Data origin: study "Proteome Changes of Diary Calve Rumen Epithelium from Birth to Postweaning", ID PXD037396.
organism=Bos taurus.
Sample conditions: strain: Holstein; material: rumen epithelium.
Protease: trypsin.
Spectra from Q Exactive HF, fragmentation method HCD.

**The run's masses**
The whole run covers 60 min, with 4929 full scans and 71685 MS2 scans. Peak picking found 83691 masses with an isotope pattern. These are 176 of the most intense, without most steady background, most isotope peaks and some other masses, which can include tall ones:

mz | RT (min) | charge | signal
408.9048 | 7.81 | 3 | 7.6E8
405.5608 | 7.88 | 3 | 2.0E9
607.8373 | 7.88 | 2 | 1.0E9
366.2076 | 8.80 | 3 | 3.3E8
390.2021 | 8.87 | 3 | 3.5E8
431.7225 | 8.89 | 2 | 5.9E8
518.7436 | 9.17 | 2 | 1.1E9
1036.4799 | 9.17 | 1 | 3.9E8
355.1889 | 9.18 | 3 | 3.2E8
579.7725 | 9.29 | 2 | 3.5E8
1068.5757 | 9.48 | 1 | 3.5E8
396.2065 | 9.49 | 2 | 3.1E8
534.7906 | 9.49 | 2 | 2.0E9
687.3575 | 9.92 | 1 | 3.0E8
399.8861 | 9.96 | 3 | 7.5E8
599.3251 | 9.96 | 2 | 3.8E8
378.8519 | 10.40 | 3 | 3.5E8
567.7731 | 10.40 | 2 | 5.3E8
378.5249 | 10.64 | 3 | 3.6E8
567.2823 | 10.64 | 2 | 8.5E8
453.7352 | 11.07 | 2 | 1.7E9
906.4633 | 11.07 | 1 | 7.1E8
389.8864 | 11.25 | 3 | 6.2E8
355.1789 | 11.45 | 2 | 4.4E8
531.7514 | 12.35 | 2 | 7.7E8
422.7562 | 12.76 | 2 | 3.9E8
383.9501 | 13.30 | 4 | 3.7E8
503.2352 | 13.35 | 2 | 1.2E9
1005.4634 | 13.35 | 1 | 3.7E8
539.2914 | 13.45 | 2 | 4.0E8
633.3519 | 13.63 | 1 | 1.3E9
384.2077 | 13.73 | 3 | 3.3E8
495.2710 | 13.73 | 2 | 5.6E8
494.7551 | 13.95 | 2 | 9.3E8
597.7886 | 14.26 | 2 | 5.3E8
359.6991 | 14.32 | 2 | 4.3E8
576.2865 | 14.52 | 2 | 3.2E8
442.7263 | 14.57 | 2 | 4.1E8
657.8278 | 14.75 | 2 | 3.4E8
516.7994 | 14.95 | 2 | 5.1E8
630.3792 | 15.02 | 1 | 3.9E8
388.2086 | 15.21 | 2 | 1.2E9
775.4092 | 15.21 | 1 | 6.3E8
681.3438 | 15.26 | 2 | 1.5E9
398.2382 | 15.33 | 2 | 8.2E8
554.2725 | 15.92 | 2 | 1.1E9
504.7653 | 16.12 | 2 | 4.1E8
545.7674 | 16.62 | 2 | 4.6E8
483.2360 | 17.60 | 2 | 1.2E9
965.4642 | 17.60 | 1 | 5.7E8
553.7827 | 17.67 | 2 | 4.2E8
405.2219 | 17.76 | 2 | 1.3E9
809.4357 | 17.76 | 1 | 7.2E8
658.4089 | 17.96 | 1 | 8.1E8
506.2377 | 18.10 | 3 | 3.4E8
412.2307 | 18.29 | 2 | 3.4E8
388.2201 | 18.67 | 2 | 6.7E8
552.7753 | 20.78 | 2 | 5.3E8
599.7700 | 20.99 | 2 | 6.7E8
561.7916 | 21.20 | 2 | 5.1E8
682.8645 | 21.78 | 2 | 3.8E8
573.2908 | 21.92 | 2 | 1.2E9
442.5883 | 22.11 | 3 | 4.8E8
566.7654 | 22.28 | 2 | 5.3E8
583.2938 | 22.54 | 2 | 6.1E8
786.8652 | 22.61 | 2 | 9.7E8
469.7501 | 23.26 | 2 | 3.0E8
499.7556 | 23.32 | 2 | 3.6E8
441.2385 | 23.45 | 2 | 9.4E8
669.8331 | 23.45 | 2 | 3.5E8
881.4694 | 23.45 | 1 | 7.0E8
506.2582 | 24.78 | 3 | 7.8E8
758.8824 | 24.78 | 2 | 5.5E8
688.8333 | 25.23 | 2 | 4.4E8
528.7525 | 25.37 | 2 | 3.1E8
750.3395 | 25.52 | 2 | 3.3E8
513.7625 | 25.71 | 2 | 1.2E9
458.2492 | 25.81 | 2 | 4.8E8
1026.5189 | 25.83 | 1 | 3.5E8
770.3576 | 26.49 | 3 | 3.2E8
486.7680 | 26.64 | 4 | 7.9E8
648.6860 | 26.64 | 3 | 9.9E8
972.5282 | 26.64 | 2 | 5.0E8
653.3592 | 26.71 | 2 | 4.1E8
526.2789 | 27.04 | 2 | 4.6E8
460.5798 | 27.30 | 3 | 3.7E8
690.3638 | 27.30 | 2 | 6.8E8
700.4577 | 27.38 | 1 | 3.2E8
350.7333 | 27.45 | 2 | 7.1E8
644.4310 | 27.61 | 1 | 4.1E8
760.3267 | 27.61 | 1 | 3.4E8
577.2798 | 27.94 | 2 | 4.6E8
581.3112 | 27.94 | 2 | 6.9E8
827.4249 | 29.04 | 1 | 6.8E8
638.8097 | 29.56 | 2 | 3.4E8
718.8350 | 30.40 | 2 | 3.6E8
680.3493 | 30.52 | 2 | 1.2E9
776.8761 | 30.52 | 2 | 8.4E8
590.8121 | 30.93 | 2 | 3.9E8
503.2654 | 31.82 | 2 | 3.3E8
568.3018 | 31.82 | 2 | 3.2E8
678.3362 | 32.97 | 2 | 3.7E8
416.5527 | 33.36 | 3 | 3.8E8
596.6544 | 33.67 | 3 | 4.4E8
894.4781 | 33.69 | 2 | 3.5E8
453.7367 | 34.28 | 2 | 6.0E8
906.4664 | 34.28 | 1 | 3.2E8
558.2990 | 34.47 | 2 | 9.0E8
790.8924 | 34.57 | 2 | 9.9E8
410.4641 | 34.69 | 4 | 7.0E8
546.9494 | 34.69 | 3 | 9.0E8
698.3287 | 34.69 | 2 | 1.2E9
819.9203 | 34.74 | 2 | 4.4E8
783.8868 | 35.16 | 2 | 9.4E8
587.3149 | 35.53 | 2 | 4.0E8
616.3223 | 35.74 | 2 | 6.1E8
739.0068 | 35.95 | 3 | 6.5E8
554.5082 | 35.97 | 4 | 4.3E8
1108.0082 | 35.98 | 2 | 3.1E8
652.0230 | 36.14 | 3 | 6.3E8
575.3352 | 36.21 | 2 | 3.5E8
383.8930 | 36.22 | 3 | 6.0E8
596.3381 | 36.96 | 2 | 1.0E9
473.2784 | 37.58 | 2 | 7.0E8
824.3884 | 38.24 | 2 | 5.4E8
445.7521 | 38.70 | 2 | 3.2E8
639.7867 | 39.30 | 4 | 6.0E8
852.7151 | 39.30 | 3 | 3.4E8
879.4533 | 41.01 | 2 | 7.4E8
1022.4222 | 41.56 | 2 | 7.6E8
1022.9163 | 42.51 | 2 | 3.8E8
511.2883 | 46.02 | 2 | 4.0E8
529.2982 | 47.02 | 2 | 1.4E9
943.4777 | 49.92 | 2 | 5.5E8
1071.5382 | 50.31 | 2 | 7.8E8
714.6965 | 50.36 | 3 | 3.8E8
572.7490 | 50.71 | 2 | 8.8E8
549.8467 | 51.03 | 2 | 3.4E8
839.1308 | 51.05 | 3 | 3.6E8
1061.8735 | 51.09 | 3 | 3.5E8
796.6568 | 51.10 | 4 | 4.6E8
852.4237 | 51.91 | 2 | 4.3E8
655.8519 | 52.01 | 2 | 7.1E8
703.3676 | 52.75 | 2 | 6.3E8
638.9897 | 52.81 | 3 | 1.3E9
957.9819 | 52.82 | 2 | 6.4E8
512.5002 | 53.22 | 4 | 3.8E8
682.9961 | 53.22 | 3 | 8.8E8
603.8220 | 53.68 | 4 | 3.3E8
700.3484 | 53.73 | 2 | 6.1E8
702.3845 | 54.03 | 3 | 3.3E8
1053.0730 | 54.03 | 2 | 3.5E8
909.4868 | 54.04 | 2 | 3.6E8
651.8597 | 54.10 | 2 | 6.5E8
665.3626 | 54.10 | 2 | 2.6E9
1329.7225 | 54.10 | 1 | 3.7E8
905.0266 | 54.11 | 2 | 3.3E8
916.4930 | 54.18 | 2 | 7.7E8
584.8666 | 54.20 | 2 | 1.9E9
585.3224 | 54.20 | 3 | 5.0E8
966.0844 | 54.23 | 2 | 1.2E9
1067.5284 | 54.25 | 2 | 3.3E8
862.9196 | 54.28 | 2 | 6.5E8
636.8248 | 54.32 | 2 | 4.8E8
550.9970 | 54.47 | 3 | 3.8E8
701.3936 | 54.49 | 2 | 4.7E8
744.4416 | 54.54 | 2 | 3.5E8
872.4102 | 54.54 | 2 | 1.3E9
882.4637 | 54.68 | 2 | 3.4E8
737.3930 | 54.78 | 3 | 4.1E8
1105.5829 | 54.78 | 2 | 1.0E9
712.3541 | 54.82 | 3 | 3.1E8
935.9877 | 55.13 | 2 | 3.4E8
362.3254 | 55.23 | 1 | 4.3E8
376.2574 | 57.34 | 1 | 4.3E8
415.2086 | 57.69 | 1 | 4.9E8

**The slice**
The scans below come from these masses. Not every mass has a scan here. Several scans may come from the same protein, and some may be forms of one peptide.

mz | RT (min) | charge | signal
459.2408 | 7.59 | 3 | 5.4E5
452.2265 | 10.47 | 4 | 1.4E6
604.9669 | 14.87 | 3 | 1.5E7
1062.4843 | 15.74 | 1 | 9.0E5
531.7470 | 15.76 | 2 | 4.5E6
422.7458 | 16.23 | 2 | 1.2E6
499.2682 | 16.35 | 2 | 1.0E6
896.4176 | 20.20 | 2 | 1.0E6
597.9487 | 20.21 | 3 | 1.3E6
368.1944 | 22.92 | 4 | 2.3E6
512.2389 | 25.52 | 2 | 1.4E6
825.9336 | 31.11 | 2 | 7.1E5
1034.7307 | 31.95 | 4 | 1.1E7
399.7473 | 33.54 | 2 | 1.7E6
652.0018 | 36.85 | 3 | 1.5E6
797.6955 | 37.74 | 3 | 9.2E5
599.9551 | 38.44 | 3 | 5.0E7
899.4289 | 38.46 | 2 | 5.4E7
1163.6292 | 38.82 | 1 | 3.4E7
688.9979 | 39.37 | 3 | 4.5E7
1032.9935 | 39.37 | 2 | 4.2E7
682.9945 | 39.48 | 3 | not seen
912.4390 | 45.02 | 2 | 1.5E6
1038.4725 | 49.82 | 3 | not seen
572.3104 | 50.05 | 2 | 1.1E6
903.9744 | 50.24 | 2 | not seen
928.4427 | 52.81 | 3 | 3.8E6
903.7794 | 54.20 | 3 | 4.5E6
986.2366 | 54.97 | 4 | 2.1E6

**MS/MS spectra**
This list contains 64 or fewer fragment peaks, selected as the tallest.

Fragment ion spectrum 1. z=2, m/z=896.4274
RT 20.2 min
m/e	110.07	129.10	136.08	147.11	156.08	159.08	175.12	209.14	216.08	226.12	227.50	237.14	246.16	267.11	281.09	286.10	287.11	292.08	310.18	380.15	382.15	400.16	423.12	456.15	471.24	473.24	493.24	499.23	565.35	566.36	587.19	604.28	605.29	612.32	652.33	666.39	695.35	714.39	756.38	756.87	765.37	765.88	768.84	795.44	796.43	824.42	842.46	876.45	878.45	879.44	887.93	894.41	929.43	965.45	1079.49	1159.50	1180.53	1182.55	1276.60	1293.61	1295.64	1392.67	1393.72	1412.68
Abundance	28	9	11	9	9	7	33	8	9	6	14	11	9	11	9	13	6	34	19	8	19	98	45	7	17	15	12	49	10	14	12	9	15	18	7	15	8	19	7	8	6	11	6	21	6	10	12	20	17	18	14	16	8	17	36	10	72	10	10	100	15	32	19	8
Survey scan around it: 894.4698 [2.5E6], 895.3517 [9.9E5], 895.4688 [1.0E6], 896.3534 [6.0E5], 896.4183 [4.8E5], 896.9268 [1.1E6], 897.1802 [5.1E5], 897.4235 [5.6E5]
Fragment assignments:
175.12 → y1 +R
246.16 → y2 +A
894.41 → y7
965.45 → y8 +A
1079.49 → y9 +N
1180.53 → y10 +T
1293.61 → y11 +I
1392.67 → y12 +V
765.37 → y13 2+ +H
400.16 → b3 +FDH
499.23 → b4 +V
612.32 → b5 +I
1276.60 → y11-NH3
756.38 → y13-H2O 2+
756.87 → y13-NH3 2+
382.15 → b3-H2O
695.35 → b6-H2O
471.24 → a4
887.93 → prec-NH3 2+
209.14 → internal HV-CO
237.14 → internal HV
110.07 → Imm-H
136.08 → Imm-Y
Top candidate: FDHVITNANENYQAR (0.99)
From: Complement C1q subcomponent subunit B (C1QB, Q2KIV9)

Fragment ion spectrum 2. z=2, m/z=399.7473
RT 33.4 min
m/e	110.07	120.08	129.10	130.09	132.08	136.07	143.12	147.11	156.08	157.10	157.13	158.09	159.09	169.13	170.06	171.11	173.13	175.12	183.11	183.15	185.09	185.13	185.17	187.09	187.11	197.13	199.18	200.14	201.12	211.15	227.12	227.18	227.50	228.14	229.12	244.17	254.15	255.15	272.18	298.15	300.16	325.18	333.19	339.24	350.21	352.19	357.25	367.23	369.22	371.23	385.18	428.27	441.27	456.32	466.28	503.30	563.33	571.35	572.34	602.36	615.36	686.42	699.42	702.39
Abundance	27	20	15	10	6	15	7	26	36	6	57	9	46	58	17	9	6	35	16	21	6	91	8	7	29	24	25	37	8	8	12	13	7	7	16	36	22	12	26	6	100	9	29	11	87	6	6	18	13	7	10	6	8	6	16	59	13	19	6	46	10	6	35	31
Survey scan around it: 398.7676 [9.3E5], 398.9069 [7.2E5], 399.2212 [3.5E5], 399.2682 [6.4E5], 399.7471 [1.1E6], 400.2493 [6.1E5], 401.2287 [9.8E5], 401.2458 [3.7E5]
Fragment assignments:
147.11 → y1 +K
333.19 → y2 +W
503.30 → y4 +GL
602.36 → y5 +V
699.42 → y6 +P
350.21 → y6 2+
197.13 → b2 +VP
129.10 → y1-H2O
130.09 → y1-NH3
428.27 → y3-H2O
169.13 → a2
254.15 → internal PVG
367.23 → internal PVGL
159.09 → Imm-W
Top candidate: VPVGLWK (0.95)
From: Large ribosomal subunit protein bL28m (MRPL28, Q2HJJ1)

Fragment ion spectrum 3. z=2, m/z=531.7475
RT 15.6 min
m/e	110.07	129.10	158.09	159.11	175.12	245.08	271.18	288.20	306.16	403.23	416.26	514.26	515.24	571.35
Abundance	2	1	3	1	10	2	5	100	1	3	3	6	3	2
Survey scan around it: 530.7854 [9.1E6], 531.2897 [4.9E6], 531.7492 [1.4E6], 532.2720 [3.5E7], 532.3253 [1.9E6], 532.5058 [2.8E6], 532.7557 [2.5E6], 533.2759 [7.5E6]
Fragment assignments:
175.12 → y1 +R
571.35 → y5
158.09 → y1-NH3
Top candidate: ESDC(cam)PVLSR (0.90)
From: Histidine-rich glycoprotein (BTHRG, Q9BGU1)

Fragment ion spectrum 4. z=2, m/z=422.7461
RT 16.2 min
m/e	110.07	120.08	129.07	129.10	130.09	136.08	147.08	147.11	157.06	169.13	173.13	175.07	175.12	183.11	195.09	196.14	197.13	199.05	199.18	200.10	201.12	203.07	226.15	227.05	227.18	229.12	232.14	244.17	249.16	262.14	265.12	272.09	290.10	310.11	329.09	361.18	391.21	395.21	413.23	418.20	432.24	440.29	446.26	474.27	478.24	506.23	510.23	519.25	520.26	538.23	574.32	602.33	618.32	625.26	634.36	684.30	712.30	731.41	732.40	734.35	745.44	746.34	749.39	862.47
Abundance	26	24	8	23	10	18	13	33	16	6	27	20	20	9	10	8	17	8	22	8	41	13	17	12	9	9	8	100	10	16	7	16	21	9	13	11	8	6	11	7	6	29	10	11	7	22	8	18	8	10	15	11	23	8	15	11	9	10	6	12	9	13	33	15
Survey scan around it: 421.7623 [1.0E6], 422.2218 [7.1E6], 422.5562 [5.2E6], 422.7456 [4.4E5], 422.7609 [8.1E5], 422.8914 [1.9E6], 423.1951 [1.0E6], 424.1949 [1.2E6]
Fragment assignments:
175.12 → y1 +R
232.14 → y2 +G
361.18 → y3 +E
418.20 → y4 +G
519.25 → y5 +T
618.32 → y6 +V
731.41 → y7 +L
227.18 → b2 +LL
199.18 → a2
Top candidate: LLVTGEGR (0.90)
From: Alanine aminotransferase 1 (GPT, A4IFH5)

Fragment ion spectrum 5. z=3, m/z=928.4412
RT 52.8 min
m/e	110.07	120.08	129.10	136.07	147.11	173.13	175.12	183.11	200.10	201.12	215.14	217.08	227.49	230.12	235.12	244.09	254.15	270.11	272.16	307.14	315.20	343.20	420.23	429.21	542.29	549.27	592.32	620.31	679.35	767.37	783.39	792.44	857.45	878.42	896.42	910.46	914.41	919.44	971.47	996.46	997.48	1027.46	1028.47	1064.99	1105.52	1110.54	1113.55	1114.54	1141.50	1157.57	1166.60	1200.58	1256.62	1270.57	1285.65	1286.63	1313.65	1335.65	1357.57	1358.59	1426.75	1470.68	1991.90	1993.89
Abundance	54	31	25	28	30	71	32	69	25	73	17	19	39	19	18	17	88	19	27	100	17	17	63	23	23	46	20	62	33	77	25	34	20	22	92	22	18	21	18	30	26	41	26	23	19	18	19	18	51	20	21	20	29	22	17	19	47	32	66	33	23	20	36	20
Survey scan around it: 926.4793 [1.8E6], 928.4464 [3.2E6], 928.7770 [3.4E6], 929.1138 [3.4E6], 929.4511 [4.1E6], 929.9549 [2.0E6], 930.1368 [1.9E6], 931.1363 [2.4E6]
Fragment assignments:
147.11 → y1 +K
307.14 → y2 +C(cam)
420.23 → y3 +L
549.27 → y4 +E
620.31 → y5 +A
767.37 → y6 +F
896.42 → y7 +E
1027.46 → y8 +M
1141.50 → y9 +N
1270.57 → y10 +E
1357.57 → y11 +S
1470.68 → y12 +L
1991.90 → y17
996.46 → y17 2+
1064.99 → y18 2+ +H
1335.65 → y24 2+
201.12 → b2 +IS
272.16 → b3 +A
343.20 → b4 +A
542.29 → b6 +QA
792.44 → b8 +IH
1166.60 → b12
1313.65 → b13 +F
1426.75 → b14 +L
129.10 → y1-H2O
878.42 → y7-H2O
183.11 → b2-H2O
254.15 → b3-H2O
173.13 → a2
315.20 → a4
200.10 → internal AQ
217.08 → internal SE
230.12 → internal SAA
235.12 → internal HP
244.09 → internal EN
110.07 → Imm-H
120.08 → Imm-F
136.07 → Imm-Y
Top candidate: ISAAQAIHPGYGFLSENMEFAELC(cam)K (0.99)
From: Methylcrotonoyl-CoA carboxylase subunit alpha, mitochondrial (MCCC1, E1BGC1)

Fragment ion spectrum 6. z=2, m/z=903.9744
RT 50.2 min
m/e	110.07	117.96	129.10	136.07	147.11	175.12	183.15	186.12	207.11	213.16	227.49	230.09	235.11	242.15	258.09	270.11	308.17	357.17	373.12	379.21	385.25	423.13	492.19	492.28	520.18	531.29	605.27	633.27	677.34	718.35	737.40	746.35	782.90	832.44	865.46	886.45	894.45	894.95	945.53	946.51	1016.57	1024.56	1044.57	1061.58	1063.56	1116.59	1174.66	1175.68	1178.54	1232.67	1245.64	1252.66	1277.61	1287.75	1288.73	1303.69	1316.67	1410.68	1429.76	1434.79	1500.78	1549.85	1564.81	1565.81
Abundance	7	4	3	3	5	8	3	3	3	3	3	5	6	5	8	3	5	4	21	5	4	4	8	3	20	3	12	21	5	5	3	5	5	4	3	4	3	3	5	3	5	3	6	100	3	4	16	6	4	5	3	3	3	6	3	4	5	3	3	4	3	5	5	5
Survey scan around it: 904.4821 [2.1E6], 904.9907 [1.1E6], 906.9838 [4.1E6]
Fragment assignments:
175.12 → y1 +R
385.25 → y3 +PI
737.40 → y6 +SQH
865.46 → y7 +Q
1061.58 → y9 +PV
531.29 → y9 2+
1174.66 → y10 +I
1287.75 → y11 +L
1549.85 → y13 +DF
258.09 → b2 +PC(cam)
373.12 → b3 +D
520.18 → b4 +F
633.27 → b5 +L
746.35 → b6 +I
230.09 → a2
492.19 → a4
605.27 → a5
718.35 → a6
423.13 → internal C(cam)DF
677.34 → internal PVQSQH
110.07 → Imm-H
Top candidate: PC(cam)DFLIPVQSQHPIR (0.99)
From: Glucose-6-phosphate isomerase (GPI, Q3ZBD7)

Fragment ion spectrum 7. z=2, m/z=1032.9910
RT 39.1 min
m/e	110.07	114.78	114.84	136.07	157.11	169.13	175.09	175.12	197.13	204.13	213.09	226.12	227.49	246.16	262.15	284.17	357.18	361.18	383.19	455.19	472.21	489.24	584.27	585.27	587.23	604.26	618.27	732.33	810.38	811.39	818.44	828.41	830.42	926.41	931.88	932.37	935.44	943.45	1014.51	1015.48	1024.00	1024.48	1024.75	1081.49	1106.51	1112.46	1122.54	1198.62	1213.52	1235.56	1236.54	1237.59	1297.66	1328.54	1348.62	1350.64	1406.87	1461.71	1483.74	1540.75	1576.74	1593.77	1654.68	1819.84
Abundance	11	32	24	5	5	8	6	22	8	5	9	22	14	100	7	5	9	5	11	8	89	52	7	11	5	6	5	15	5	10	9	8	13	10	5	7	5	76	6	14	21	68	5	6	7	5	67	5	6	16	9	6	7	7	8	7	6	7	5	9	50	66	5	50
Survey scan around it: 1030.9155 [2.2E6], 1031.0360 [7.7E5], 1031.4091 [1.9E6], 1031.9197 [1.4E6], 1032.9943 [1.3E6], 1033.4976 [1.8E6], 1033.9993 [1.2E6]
Fragment assignments:
175.12 → y1 +R
246.16 → y2 +A
361.18 → y3 +D
489.24 → y4 +Q
1122.54 → y9
1237.59 → y10 +D
1350.64 → y11 +I
1593.77 → y14 +GSV
357.18 → b3 +RAE
472.21 → b4 +D
828.41 → b8
943.45 → b9 +D
1106.51 → b10 +Y
1235.56 → b11 +E
618.27 → b11 2+
1348.62 → b12 +L
1461.71 → b13 +I
1576.74 → b14 +D
1819.84 → b16 +QD
157.11 → y1-H2O
455.19 → b4-NH3
811.39 → b8-NH3
926.41 → b9-NH3
1024.00 → prec-H2O 2+
1024.48 → prec-NH3 2+
136.07 → Imm-Y
Top candidate: RAEDGSVIDYELIDQDAR (0.99)
From: Annexin A2 (ANXA2, P04272)

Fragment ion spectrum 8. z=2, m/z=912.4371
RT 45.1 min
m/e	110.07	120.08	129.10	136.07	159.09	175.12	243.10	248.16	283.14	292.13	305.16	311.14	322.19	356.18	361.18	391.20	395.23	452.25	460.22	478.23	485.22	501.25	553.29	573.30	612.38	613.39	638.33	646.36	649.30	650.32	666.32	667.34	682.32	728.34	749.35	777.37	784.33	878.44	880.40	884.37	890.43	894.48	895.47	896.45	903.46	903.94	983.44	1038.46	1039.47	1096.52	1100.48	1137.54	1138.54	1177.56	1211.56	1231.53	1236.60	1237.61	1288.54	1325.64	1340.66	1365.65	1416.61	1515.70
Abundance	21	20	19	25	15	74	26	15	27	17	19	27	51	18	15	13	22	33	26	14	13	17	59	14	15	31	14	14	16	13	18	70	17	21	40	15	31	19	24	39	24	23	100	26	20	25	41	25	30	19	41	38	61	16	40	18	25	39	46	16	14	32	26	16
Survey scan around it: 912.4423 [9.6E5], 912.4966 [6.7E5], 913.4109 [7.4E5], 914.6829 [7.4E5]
Fragment assignments:
175.12 → y1 +R
322.19 → y2 +F
682.32 → y6
884.37 → y8 +SD
983.44 → y9 +V
1096.52 → y10 +I
1211.56 → y11 +D
243.10 → b2 +(+26)-TD
356.18 → b3 +L
485.22 → b4 +E
728.34 → b6 +KD
305.16 → y2-NH3
120.08 → Imm-F
Top candidate: (+26)-TDLEKDIVSDTSGDFR (0.85) / another sequence or form (0.15)
From: Annexin A2 (ANXA2, P04272)

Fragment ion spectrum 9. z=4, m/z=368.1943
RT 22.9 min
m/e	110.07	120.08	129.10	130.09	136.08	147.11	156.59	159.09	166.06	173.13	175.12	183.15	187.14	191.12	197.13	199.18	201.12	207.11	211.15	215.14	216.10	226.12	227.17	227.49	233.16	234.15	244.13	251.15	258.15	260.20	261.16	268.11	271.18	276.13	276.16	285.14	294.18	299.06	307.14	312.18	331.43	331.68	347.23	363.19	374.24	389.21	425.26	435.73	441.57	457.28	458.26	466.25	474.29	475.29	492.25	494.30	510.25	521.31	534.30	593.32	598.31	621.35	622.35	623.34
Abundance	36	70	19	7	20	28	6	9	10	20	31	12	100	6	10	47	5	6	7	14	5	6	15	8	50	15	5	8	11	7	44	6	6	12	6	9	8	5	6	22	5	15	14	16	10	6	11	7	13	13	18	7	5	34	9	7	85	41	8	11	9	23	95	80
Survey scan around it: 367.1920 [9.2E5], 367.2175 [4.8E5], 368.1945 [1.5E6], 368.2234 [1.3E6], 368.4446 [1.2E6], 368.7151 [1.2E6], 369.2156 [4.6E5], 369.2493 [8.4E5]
Fragment assignments:
175.12 → y1 +R
312.18 → y2 +H
156.59 → y2 2+
425.26 → y3 +I
593.32 → y9 2+
441.57 → y10 3+ +H
331.43 → y10 4+
285.14 → b2 +FH
110.07 → Imm-H
120.08 → Imm-F
136.08 → Imm-Y
159.09 → Imm-W
Top candidate: FHWRPTGYIHR (0.98)
From: a variant or close relative of Histidine-rich glycoprotein (BTHRG, Q9BGU1)

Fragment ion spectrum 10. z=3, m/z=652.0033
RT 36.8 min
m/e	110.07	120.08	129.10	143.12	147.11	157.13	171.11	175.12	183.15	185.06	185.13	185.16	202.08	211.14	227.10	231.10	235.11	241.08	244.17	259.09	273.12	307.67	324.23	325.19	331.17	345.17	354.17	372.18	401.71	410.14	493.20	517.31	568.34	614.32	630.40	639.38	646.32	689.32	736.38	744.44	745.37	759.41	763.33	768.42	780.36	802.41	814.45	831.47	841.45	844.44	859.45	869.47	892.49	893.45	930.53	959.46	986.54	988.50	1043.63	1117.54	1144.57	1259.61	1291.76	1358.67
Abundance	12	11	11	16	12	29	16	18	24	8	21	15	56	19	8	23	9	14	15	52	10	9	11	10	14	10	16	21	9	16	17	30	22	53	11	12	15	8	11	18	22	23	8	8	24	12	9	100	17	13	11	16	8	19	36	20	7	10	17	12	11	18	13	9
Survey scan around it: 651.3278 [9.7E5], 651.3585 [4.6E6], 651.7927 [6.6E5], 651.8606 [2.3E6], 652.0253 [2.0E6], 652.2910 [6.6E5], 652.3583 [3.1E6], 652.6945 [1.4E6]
Fragment assignments:
175.12 → y1 +R
614.32 → y5
307.67 → y5 2+
745.37 → y6 +M
844.44 → y7 +V
959.46 → y8 +D
1144.57 → y10 +GK
1259.61 → y11 +D
1358.67 → y12 +V
736.38 → y13 2+ +L
841.45 → y15 2+ +PI
202.08 → b2 +SN
273.12 → b3 +A
185.06 → b2-NH3
646.32 → prec-NH3 3+
324.23 → internal PIL
Top candidate: SNAPILVDGKDVMPEVNR (0.99)
From: Glucose-6-phosphate isomerase (GPI, Q3ZBD7)
Likely co-fragmented peptide: VAPEEHPVLLTEAPLNPK (3+, m/z 652.02): y1 147.11, b2 171.11, y2 244.17, y5 568.34, y6 639.38, y7 768.42, y8 869.47, y12 1291.76

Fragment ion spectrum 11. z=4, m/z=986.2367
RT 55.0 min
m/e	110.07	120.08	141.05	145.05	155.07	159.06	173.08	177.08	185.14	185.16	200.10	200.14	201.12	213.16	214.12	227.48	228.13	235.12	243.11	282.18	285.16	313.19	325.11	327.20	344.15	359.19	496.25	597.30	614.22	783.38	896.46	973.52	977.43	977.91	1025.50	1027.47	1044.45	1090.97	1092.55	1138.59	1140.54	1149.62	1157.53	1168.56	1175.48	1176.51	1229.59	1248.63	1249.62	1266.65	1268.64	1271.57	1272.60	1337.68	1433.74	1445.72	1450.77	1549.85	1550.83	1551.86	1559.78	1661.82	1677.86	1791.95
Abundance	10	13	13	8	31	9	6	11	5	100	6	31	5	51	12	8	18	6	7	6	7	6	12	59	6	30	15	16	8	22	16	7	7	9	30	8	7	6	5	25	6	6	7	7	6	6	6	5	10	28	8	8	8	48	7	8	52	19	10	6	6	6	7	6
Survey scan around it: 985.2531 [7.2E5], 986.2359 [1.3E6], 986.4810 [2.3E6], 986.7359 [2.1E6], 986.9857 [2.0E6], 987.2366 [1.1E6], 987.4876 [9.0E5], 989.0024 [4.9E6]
Fragment assignments:
359.19 → y3 +PDK
496.25 → y4 +H
597.30 → y5 +T
783.38 → y6 +W
896.46 → y7 +L
1025.50 → y8 +E
1138.59 → y9 +I
1266.65 → y10 +Q
1337.68 → y11 +A
1450.77 → y12 +L
1549.85 → y13 +V
1791.95 → y15 +NQ
213.16 → b2 +LV
327.20 → b3 +N
1248.63 → y10-H2O
1249.62 → y10-NH3
1433.74 → y12-NH3
185.16 → a2
200.10 → internal AQ
200.14 → internal NL-CO
214.12 → internal VN
228.13 → internal NL
235.12 → internal HP
243.11 → internal NQ
285.16 → internal NLG
313.19 → internal LAQ
110.07 → Imm-H
120.08 → Imm-F
Top candidate: LVNLGC(cam)AMGHPSFVMSNSFTNQVLAQIELWTHPDK (0.90)
From: Adenosylhomocysteinase (AHCY, Q3MHL4)

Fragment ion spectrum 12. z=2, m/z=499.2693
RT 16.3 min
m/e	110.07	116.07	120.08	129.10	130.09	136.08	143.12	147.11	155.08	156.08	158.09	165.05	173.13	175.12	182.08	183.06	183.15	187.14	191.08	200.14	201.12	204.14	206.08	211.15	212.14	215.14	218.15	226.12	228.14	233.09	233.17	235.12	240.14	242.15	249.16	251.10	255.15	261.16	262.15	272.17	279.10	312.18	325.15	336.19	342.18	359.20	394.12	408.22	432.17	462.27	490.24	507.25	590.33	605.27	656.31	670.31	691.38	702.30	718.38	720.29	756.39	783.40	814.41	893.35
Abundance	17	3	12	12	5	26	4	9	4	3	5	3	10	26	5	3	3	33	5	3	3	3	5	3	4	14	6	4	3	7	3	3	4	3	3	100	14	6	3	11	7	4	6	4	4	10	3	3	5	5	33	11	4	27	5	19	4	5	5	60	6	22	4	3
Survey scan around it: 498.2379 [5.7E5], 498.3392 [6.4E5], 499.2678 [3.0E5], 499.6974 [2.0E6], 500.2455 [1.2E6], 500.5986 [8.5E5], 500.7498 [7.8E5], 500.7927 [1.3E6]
Fragment assignments:
175.12 → y1 +R
262.15 → y2 +S
507.25 → y5 +GST
670.31 → y6 +Y
783.40 → y7 +I
215.14 → b2 +TI
158.09 → y1-NH3
718.38 → b7-H2O
187.14 → a2
136.08 → Imm-Y
Top candidate: TIIYGSTSR (0.75) / TLIYGSTSR (0.20)
From: a variant or close relative of Immunoglobulin light chain, lambda gene cluster (IGL@, Q1RMN8)
Likely co-fragmented peptide: DYDDMSPR (2+, m/z 499.70): y2 272.17, b2 279.10, y3 359.20, b3 394.12, y4 490.24, y5 605.27, y6 720.29

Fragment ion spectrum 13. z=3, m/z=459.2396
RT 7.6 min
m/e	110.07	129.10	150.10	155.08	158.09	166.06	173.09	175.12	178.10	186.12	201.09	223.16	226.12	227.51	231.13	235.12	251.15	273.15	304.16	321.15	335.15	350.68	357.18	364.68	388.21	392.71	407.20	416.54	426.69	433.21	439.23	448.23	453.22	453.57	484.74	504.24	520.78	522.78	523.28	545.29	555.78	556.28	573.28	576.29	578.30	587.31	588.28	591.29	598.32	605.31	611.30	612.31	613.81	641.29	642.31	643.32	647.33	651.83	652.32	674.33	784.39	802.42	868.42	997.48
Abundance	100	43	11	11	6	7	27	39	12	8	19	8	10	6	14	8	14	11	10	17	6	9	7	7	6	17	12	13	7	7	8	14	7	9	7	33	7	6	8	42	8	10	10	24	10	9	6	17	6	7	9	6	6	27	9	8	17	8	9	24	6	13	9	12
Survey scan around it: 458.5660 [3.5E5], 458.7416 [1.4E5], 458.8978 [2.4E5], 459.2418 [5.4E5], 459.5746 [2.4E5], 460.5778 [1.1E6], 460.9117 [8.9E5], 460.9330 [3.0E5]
Fragment assignments:
175.12 → y1 +R
304.16 → y2 +E
433.21 → y3 +E
504.24 → y4 +A
641.29 → y5 +H
321.15 → y5 2+
868.42 → y7 +NI
997.48 → y8 +E
555.78 → y9 2+ +L
416.54 → y10 3+ +H
158.09 → y1-NH3
605.31 → b5-NH3
453.57 → prec-NH3 3+
357.18 → internal LEN
110.07 → Imm-H
Top candidate: KHLENIHAEER (0.99)
From: Coiled-coil domain containing 91 (CCDC91, A0A3Q1LKF0)

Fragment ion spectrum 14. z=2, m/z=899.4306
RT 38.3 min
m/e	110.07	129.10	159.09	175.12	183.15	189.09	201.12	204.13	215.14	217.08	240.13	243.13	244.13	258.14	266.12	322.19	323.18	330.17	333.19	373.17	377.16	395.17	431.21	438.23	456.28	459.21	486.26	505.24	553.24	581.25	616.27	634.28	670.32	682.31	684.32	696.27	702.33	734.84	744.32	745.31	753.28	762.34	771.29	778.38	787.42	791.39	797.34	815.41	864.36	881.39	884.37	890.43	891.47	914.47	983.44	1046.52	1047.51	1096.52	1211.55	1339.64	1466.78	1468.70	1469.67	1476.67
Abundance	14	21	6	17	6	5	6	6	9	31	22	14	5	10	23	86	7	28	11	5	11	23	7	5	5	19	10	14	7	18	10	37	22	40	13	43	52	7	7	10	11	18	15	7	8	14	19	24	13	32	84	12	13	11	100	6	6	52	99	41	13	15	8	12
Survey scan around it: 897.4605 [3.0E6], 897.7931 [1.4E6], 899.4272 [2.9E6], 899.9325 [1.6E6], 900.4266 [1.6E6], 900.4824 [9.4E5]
Relative to scan 8, this peptide measures about 26.01 Da lighter. Recurring here: that scan's y1, y2, y6, y8, y9, y10 and y11. Shifted by that mass: scan 8's b2 to 217.08, b3 to 330.17, b4 to 459.21, b6 to 702.33.
Fragment assignments:
175.12 → y1 +R
322.19 → y2 +F
682.31 → y6
797.34 → y7 +D
884.37 → y8 +S
983.44 → y9 +V
1096.52 → y10 +I
1211.55 → y11 +D
1339.64 → y12 +K
670.32 → y12 2+
1468.70 → y13 +E
734.84 → y13 2+
791.39 → y14 2+ +L
217.08 → b2 +TD
330.17 → b3 +L
459.21 → b4 +E
702.33 → b6 +KD
815.41 → b7 +I
914.47 → b8 +V
1476.67 → b14
684.32 → b6-H2O
189.09 → a2
787.42 → a7
890.43 → prec-H2O 2+
215.14 → internal LE-CO
240.13 → internal EK-H2O
243.13 → internal LE
244.13 → internal KD
258.14 → internal EK
486.26 → internal DLEK
Top candidate: TDLEKDIVSDTSGDFR (0.99)
From: Annexin A2 (ANXA2, P04272)

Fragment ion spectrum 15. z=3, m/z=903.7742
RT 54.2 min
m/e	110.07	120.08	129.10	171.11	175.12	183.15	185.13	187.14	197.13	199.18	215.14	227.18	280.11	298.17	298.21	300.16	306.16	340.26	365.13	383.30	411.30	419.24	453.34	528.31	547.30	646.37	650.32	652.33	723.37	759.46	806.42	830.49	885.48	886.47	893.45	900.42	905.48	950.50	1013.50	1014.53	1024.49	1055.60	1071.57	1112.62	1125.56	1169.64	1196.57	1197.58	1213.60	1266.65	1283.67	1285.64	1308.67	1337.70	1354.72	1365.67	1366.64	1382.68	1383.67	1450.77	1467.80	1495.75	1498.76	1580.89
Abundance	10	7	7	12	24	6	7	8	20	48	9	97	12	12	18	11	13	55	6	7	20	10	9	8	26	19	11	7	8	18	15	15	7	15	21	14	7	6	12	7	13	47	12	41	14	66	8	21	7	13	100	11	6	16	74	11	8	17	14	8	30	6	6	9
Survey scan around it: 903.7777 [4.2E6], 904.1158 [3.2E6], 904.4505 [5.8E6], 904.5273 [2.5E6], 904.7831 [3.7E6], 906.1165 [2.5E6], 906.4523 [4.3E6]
Fragment assignments:
175.12 → y1 +R
650.32 → y5
806.42 → y7 +GV
893.45 → y8 +S
1024.49 → y9 +M
1196.57 → y11 +AT
1382.68 → y13 +VS
1495.75 → y14 +L
1197.58 → y22 2+
215.14 → b2 +LT
1365.67 → y13-NH3
197.13 → b2-H2O
298.17 → b3-H2O
900.42 → b17-NH3 2+
187.14 → a2
110.07 → Imm-H
Top candidate: LTTPTYGDLN(deam)HLVSATMSGVTTC(cam)LR (0.60) / another sequence or form (0.40)
From: Tubulin beta-4B chain (TUBB4B, Q3MHM5) (or a close relative), if the peptide is right

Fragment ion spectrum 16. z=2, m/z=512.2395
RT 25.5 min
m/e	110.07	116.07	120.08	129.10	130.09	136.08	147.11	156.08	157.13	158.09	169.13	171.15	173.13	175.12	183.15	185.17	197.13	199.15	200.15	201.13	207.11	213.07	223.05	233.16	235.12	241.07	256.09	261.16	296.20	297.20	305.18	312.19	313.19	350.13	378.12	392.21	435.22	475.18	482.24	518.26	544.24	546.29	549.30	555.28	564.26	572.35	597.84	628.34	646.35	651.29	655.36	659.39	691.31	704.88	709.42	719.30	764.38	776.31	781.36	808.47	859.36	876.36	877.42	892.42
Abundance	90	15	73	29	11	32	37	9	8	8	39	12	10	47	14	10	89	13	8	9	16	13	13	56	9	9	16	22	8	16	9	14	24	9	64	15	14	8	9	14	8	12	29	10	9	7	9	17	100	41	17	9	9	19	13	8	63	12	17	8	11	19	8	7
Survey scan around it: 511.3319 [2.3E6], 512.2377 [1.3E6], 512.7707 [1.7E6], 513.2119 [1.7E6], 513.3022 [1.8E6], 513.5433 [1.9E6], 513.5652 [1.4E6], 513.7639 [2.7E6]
Fragment assignments:
147.11 → y1 +K
305.18 → y3 +GT
549.30 → y5 +PF
646.35 → y6 +P
392.21 → y7 2+ +H
241.07 → b2 +C(pyrocam)P
378.12 → b3 +H
475.18 → b4 +P
719.30 → b6 +PF
776.31 → b7 +G
129.10 → y1-H2O
130.09 → y1-NH3
435.22 → y4-NH3
628.34 → y6-H2O
223.05 → b2-H2O
859.36 → b8-H2O
213.07 → a2
350.13 → a3
110.07 → Imm-H
120.08 → Imm-F
Top candidate: C(pyrocam)PHPPFGTK (0.75) / another sequence or form (0.25)
From: Histidine-rich glycoprotein (BTHRG, Q9BGU1), if the peptide is right

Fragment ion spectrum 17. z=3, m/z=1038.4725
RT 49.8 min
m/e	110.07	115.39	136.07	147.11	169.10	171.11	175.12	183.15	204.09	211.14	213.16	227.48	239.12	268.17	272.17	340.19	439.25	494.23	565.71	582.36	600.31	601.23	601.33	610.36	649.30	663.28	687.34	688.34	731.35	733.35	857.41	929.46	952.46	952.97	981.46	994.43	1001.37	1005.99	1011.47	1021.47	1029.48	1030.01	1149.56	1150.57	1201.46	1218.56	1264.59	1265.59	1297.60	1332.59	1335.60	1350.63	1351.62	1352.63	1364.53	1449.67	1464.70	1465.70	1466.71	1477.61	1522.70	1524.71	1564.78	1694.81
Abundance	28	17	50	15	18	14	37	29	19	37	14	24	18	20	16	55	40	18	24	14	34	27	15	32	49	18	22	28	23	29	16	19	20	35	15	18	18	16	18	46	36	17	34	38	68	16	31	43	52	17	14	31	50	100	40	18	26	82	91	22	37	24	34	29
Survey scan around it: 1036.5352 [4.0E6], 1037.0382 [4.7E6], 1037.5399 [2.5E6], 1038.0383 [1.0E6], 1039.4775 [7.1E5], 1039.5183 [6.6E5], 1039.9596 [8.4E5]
Fragment assignments:
147.11 → y1 +K
494.23 → y4 +SME
857.41 → y7 +SYL
1297.60 → y11
649.30 → y11 2+
1465.70 → y13 +PA
733.35 → y13 2+
1522.70 → y14 +G
1149.56 → y21 2+
1001.37 → b9
565.71 → b10 2+ +E
1201.46 → b11 +A
601.23 → b11 2+
1364.53 → b12 +Y
1477.61 → b13 +L
1350.63 → y12-H2O
1351.62 → y12-NH3
110.07 → Imm-H
136.07 → Imm-Y
1352.63 → y12-NH3 M+1
1466.71 → y13 M+1
Top candidate: NSMHVDMADEAYLIGPAPSQQSYLSMEK with an M+1 precursor (0.90)
From: Methylcrotonoyl-CoA carboxylase subunit alpha, mitochondrial (MCCC1, E1BGC1)

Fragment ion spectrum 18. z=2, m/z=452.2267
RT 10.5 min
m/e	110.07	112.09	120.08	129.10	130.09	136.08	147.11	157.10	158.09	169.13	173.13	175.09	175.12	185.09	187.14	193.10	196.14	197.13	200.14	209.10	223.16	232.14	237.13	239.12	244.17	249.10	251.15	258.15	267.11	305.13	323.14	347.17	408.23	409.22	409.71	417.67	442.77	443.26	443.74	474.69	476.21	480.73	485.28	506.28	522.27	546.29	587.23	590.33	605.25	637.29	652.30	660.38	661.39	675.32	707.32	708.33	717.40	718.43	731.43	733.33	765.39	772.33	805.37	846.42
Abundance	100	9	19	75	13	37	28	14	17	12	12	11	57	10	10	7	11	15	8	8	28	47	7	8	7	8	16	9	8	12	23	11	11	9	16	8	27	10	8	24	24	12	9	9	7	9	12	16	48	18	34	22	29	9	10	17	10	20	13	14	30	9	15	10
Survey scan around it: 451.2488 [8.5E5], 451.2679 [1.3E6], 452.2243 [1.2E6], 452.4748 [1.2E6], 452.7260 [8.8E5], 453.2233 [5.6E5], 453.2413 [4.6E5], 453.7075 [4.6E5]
Fragment assignments: -
Top candidate: none found

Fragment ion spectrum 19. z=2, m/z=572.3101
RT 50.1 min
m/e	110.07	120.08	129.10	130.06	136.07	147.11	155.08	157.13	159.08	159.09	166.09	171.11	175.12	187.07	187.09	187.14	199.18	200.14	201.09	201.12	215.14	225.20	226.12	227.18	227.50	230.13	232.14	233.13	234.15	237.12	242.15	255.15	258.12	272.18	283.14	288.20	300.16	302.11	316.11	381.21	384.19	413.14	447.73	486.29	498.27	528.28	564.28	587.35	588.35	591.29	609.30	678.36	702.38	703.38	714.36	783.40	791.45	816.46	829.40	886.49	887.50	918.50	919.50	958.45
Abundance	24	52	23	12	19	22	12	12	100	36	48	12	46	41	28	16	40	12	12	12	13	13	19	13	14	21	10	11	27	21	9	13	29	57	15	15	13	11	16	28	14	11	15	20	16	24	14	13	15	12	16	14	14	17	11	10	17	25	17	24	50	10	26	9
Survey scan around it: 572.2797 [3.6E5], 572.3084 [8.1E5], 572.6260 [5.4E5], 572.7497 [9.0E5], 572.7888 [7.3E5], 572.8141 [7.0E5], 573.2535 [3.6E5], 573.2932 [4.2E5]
Fragment assignments:
175.12 → y1 +R
288.20 → y2 +L
587.35 → y5 +VAE
702.38 → y6 +D
886.49 → y8 +AL
258.12 → b2 +AW
528.28 → y9-NH3 2+
230.13 → a2
159.09 → Imm-W
Top candidate: AWALDVAELR (0.99)
From: Alanine aminotransferase 1 (GPT, A4IFH5)

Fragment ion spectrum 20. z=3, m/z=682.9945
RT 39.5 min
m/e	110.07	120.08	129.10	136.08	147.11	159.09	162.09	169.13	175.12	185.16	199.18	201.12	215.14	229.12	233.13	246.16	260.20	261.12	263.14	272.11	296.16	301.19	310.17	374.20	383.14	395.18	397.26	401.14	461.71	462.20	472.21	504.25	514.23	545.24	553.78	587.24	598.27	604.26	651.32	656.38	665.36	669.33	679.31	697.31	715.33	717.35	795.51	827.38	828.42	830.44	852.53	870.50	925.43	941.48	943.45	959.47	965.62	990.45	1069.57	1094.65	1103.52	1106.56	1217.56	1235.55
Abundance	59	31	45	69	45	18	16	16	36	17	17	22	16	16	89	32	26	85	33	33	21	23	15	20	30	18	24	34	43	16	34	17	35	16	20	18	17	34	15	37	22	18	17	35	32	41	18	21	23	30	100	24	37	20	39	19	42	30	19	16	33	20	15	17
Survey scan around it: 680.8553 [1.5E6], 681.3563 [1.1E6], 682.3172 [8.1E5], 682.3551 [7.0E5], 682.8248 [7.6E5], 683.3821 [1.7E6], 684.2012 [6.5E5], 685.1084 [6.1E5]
Fragment assignments: -
Top candidate: no reliable match

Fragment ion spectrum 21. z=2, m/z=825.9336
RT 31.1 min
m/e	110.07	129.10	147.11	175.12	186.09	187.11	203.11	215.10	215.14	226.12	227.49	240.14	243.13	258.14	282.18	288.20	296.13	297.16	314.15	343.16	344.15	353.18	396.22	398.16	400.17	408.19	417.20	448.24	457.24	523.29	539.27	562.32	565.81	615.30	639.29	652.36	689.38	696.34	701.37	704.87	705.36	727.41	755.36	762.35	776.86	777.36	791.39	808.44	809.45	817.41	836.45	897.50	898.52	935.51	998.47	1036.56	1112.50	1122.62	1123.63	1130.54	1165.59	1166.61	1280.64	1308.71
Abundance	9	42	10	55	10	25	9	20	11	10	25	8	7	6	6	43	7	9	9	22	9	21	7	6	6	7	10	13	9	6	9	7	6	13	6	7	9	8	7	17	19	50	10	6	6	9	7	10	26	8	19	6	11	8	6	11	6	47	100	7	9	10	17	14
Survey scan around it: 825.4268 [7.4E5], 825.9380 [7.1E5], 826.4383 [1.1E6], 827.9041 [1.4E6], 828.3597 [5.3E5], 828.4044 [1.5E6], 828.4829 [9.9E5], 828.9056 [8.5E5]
Fragment assignments:
147.11 → y1 +K
448.24 → y4 +ATE
689.38 → y6 +LQ
836.45 → y7 +F
935.51 → y8 +V
1036.56 → y9 +T
1280.64 → y11 +DE
704.87 → y12 2+ +K
243.13 → b2 +LE
615.30 → b5 +KDE
129.10 → y1-H2O
258.14 → y2-H2O
215.14 → a2
817.41 → prec-NH3 2+
Top candidate: LEKDETVFLQATEK (0.99)
From: Complement C1q subcomponent subunit B (C1QB, Q2KIV9)

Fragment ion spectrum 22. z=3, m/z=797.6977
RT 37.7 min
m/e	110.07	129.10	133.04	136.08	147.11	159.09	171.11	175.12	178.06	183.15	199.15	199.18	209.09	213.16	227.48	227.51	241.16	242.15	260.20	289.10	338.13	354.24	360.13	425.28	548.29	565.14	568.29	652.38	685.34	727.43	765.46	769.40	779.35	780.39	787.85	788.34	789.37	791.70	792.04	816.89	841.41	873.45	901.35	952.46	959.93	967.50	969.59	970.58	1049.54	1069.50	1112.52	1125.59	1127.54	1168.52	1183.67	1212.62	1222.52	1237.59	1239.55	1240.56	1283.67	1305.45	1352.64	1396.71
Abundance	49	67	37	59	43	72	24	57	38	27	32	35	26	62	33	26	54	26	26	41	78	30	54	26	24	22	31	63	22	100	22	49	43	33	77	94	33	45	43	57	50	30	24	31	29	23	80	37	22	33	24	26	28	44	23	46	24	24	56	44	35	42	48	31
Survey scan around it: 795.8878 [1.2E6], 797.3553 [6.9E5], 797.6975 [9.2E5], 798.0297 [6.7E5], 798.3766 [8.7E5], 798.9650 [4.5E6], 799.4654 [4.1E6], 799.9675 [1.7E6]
Fragment assignments:
147.11 → y1 +K
260.20 → y2 +L
727.43 → y6
1183.67 → y11
816.89 → y14 2+ +C(cam)C(cam)E
129.10 → y1-H2O
209.09 → b2-NH3
338.13 → b3-NH3
1305.45 → b10-H2O
791.70 → prec-H2O 3+
133.04 → Imm-C(cam)
Top candidate: QPEMC(cam)LC(cam)C(cam)EDVGGKPELQLK (0.90)
From: Interleukin-1 (IL36G, F1MYY4)

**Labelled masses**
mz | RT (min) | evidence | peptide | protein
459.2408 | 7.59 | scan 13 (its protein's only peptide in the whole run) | KHLENIHAEER | CCDC91 (rests on one peptide)
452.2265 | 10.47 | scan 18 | unknown | -
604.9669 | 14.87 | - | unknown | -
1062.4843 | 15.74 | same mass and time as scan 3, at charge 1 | ESDC(cam)PVLSR | BTHRG
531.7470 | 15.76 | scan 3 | ESDC(cam)PVLSR | BTHRG
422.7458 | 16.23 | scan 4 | LLVTGEGR | GPT
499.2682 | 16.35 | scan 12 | TIIYGSTSR (I or L uncertain) | a variant or close relative of IGL@
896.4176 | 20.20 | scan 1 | FDHVITNANENYQAR | C1QB
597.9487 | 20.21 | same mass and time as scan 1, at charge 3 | FDHVITNANENYQAR | C1QB
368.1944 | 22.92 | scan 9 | FHWRPTGYIHR | a variant or close relative of BTHRG
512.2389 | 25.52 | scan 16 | C(pyrocam)PHPPFGTK (uncertain) | BTHRG, if the peptide is right
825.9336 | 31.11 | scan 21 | LEKDETVFLQATEK | C1QB
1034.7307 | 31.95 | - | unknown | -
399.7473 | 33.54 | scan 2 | VPVGLWK | MRPL28
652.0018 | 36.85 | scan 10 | SNAPILVDGKDVMPEVNR | GPI
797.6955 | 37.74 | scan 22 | QPEMC(cam)LC(cam)C(cam)EDVGGKPELQLK | IL36G
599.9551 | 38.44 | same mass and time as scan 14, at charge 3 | TDLEKDIVSDTSGDFR | ANXA2
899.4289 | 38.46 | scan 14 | TDLEKDIVSDTSGDFR | ANXA2
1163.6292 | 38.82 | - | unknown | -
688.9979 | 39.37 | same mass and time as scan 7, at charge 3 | RAEDGSVIDYELIDQDAR | ANXA2
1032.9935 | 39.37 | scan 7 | RAEDGSVIDYELIDQDAR | ANXA2
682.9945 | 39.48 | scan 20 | unknown | -
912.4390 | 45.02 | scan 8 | (+26)-TDLEKDIVSDTSGDFR | ANXA2
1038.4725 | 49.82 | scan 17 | NSMHVDMADEAYLIGPAPSQQSYLSMEK with an M+1 precursor | MCCC1
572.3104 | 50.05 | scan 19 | AWALDVAELR | GPT
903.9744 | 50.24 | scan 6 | PC(cam)DFLIPVQSQHPIR | GPI
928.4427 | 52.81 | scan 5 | ISAAQAIHPGYGFLSENMEFAELC(cam)K | MCCC1
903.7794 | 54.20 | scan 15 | LTTPTYGDLN(deam)HLVSATMSGVTTC(cam)LR (uncertain) | TUBB4B (or a close relative), if the peptide is right
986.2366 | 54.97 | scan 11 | LVNLGC(cam)AMGHPSFVMSNSFTNQVLAQIELWTHPDK | AHCY

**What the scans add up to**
- Scans 1 and 21: 2 peptides of Complement C1q subcomponent subunit B (C1QB, Q2KIV9). These scans cover residues 136-150 and 210-223 of its 247 residues.
- Scans 3 and 9: 2 peptides of Histidine-rich glycoprotein (BTHRG, Q9BGU1) or of its close relatives. Scan 16 may belong here too.
- Scans 4 and 19: 2 peptides of Alanine aminotransferase 1 (GPT, A4IFH5). These scans cover residues 170-177 and 213-222 of its 496 residues.
- Scans 5 and 17: 2 peptides of Methylcrotonoyl-CoA carboxylase subunit alpha, mitochondrial (MCCC1, E1BGC1). These scans cover residues 109-136 and 143-167 of its 749 residues.
- Scans 6 and 10: 2 peptides of Glucose-6-phosphate isomerase (GPI, Q3ZBD7). These scans cover residues 107-124 and 403-417 of its 557 residues.
- Scans 7, 8 and 14: 2 peptides of Annexin A2 (ANXA2, P04272). These scans cover residues 153-168 and 179-196 of its 339 residues.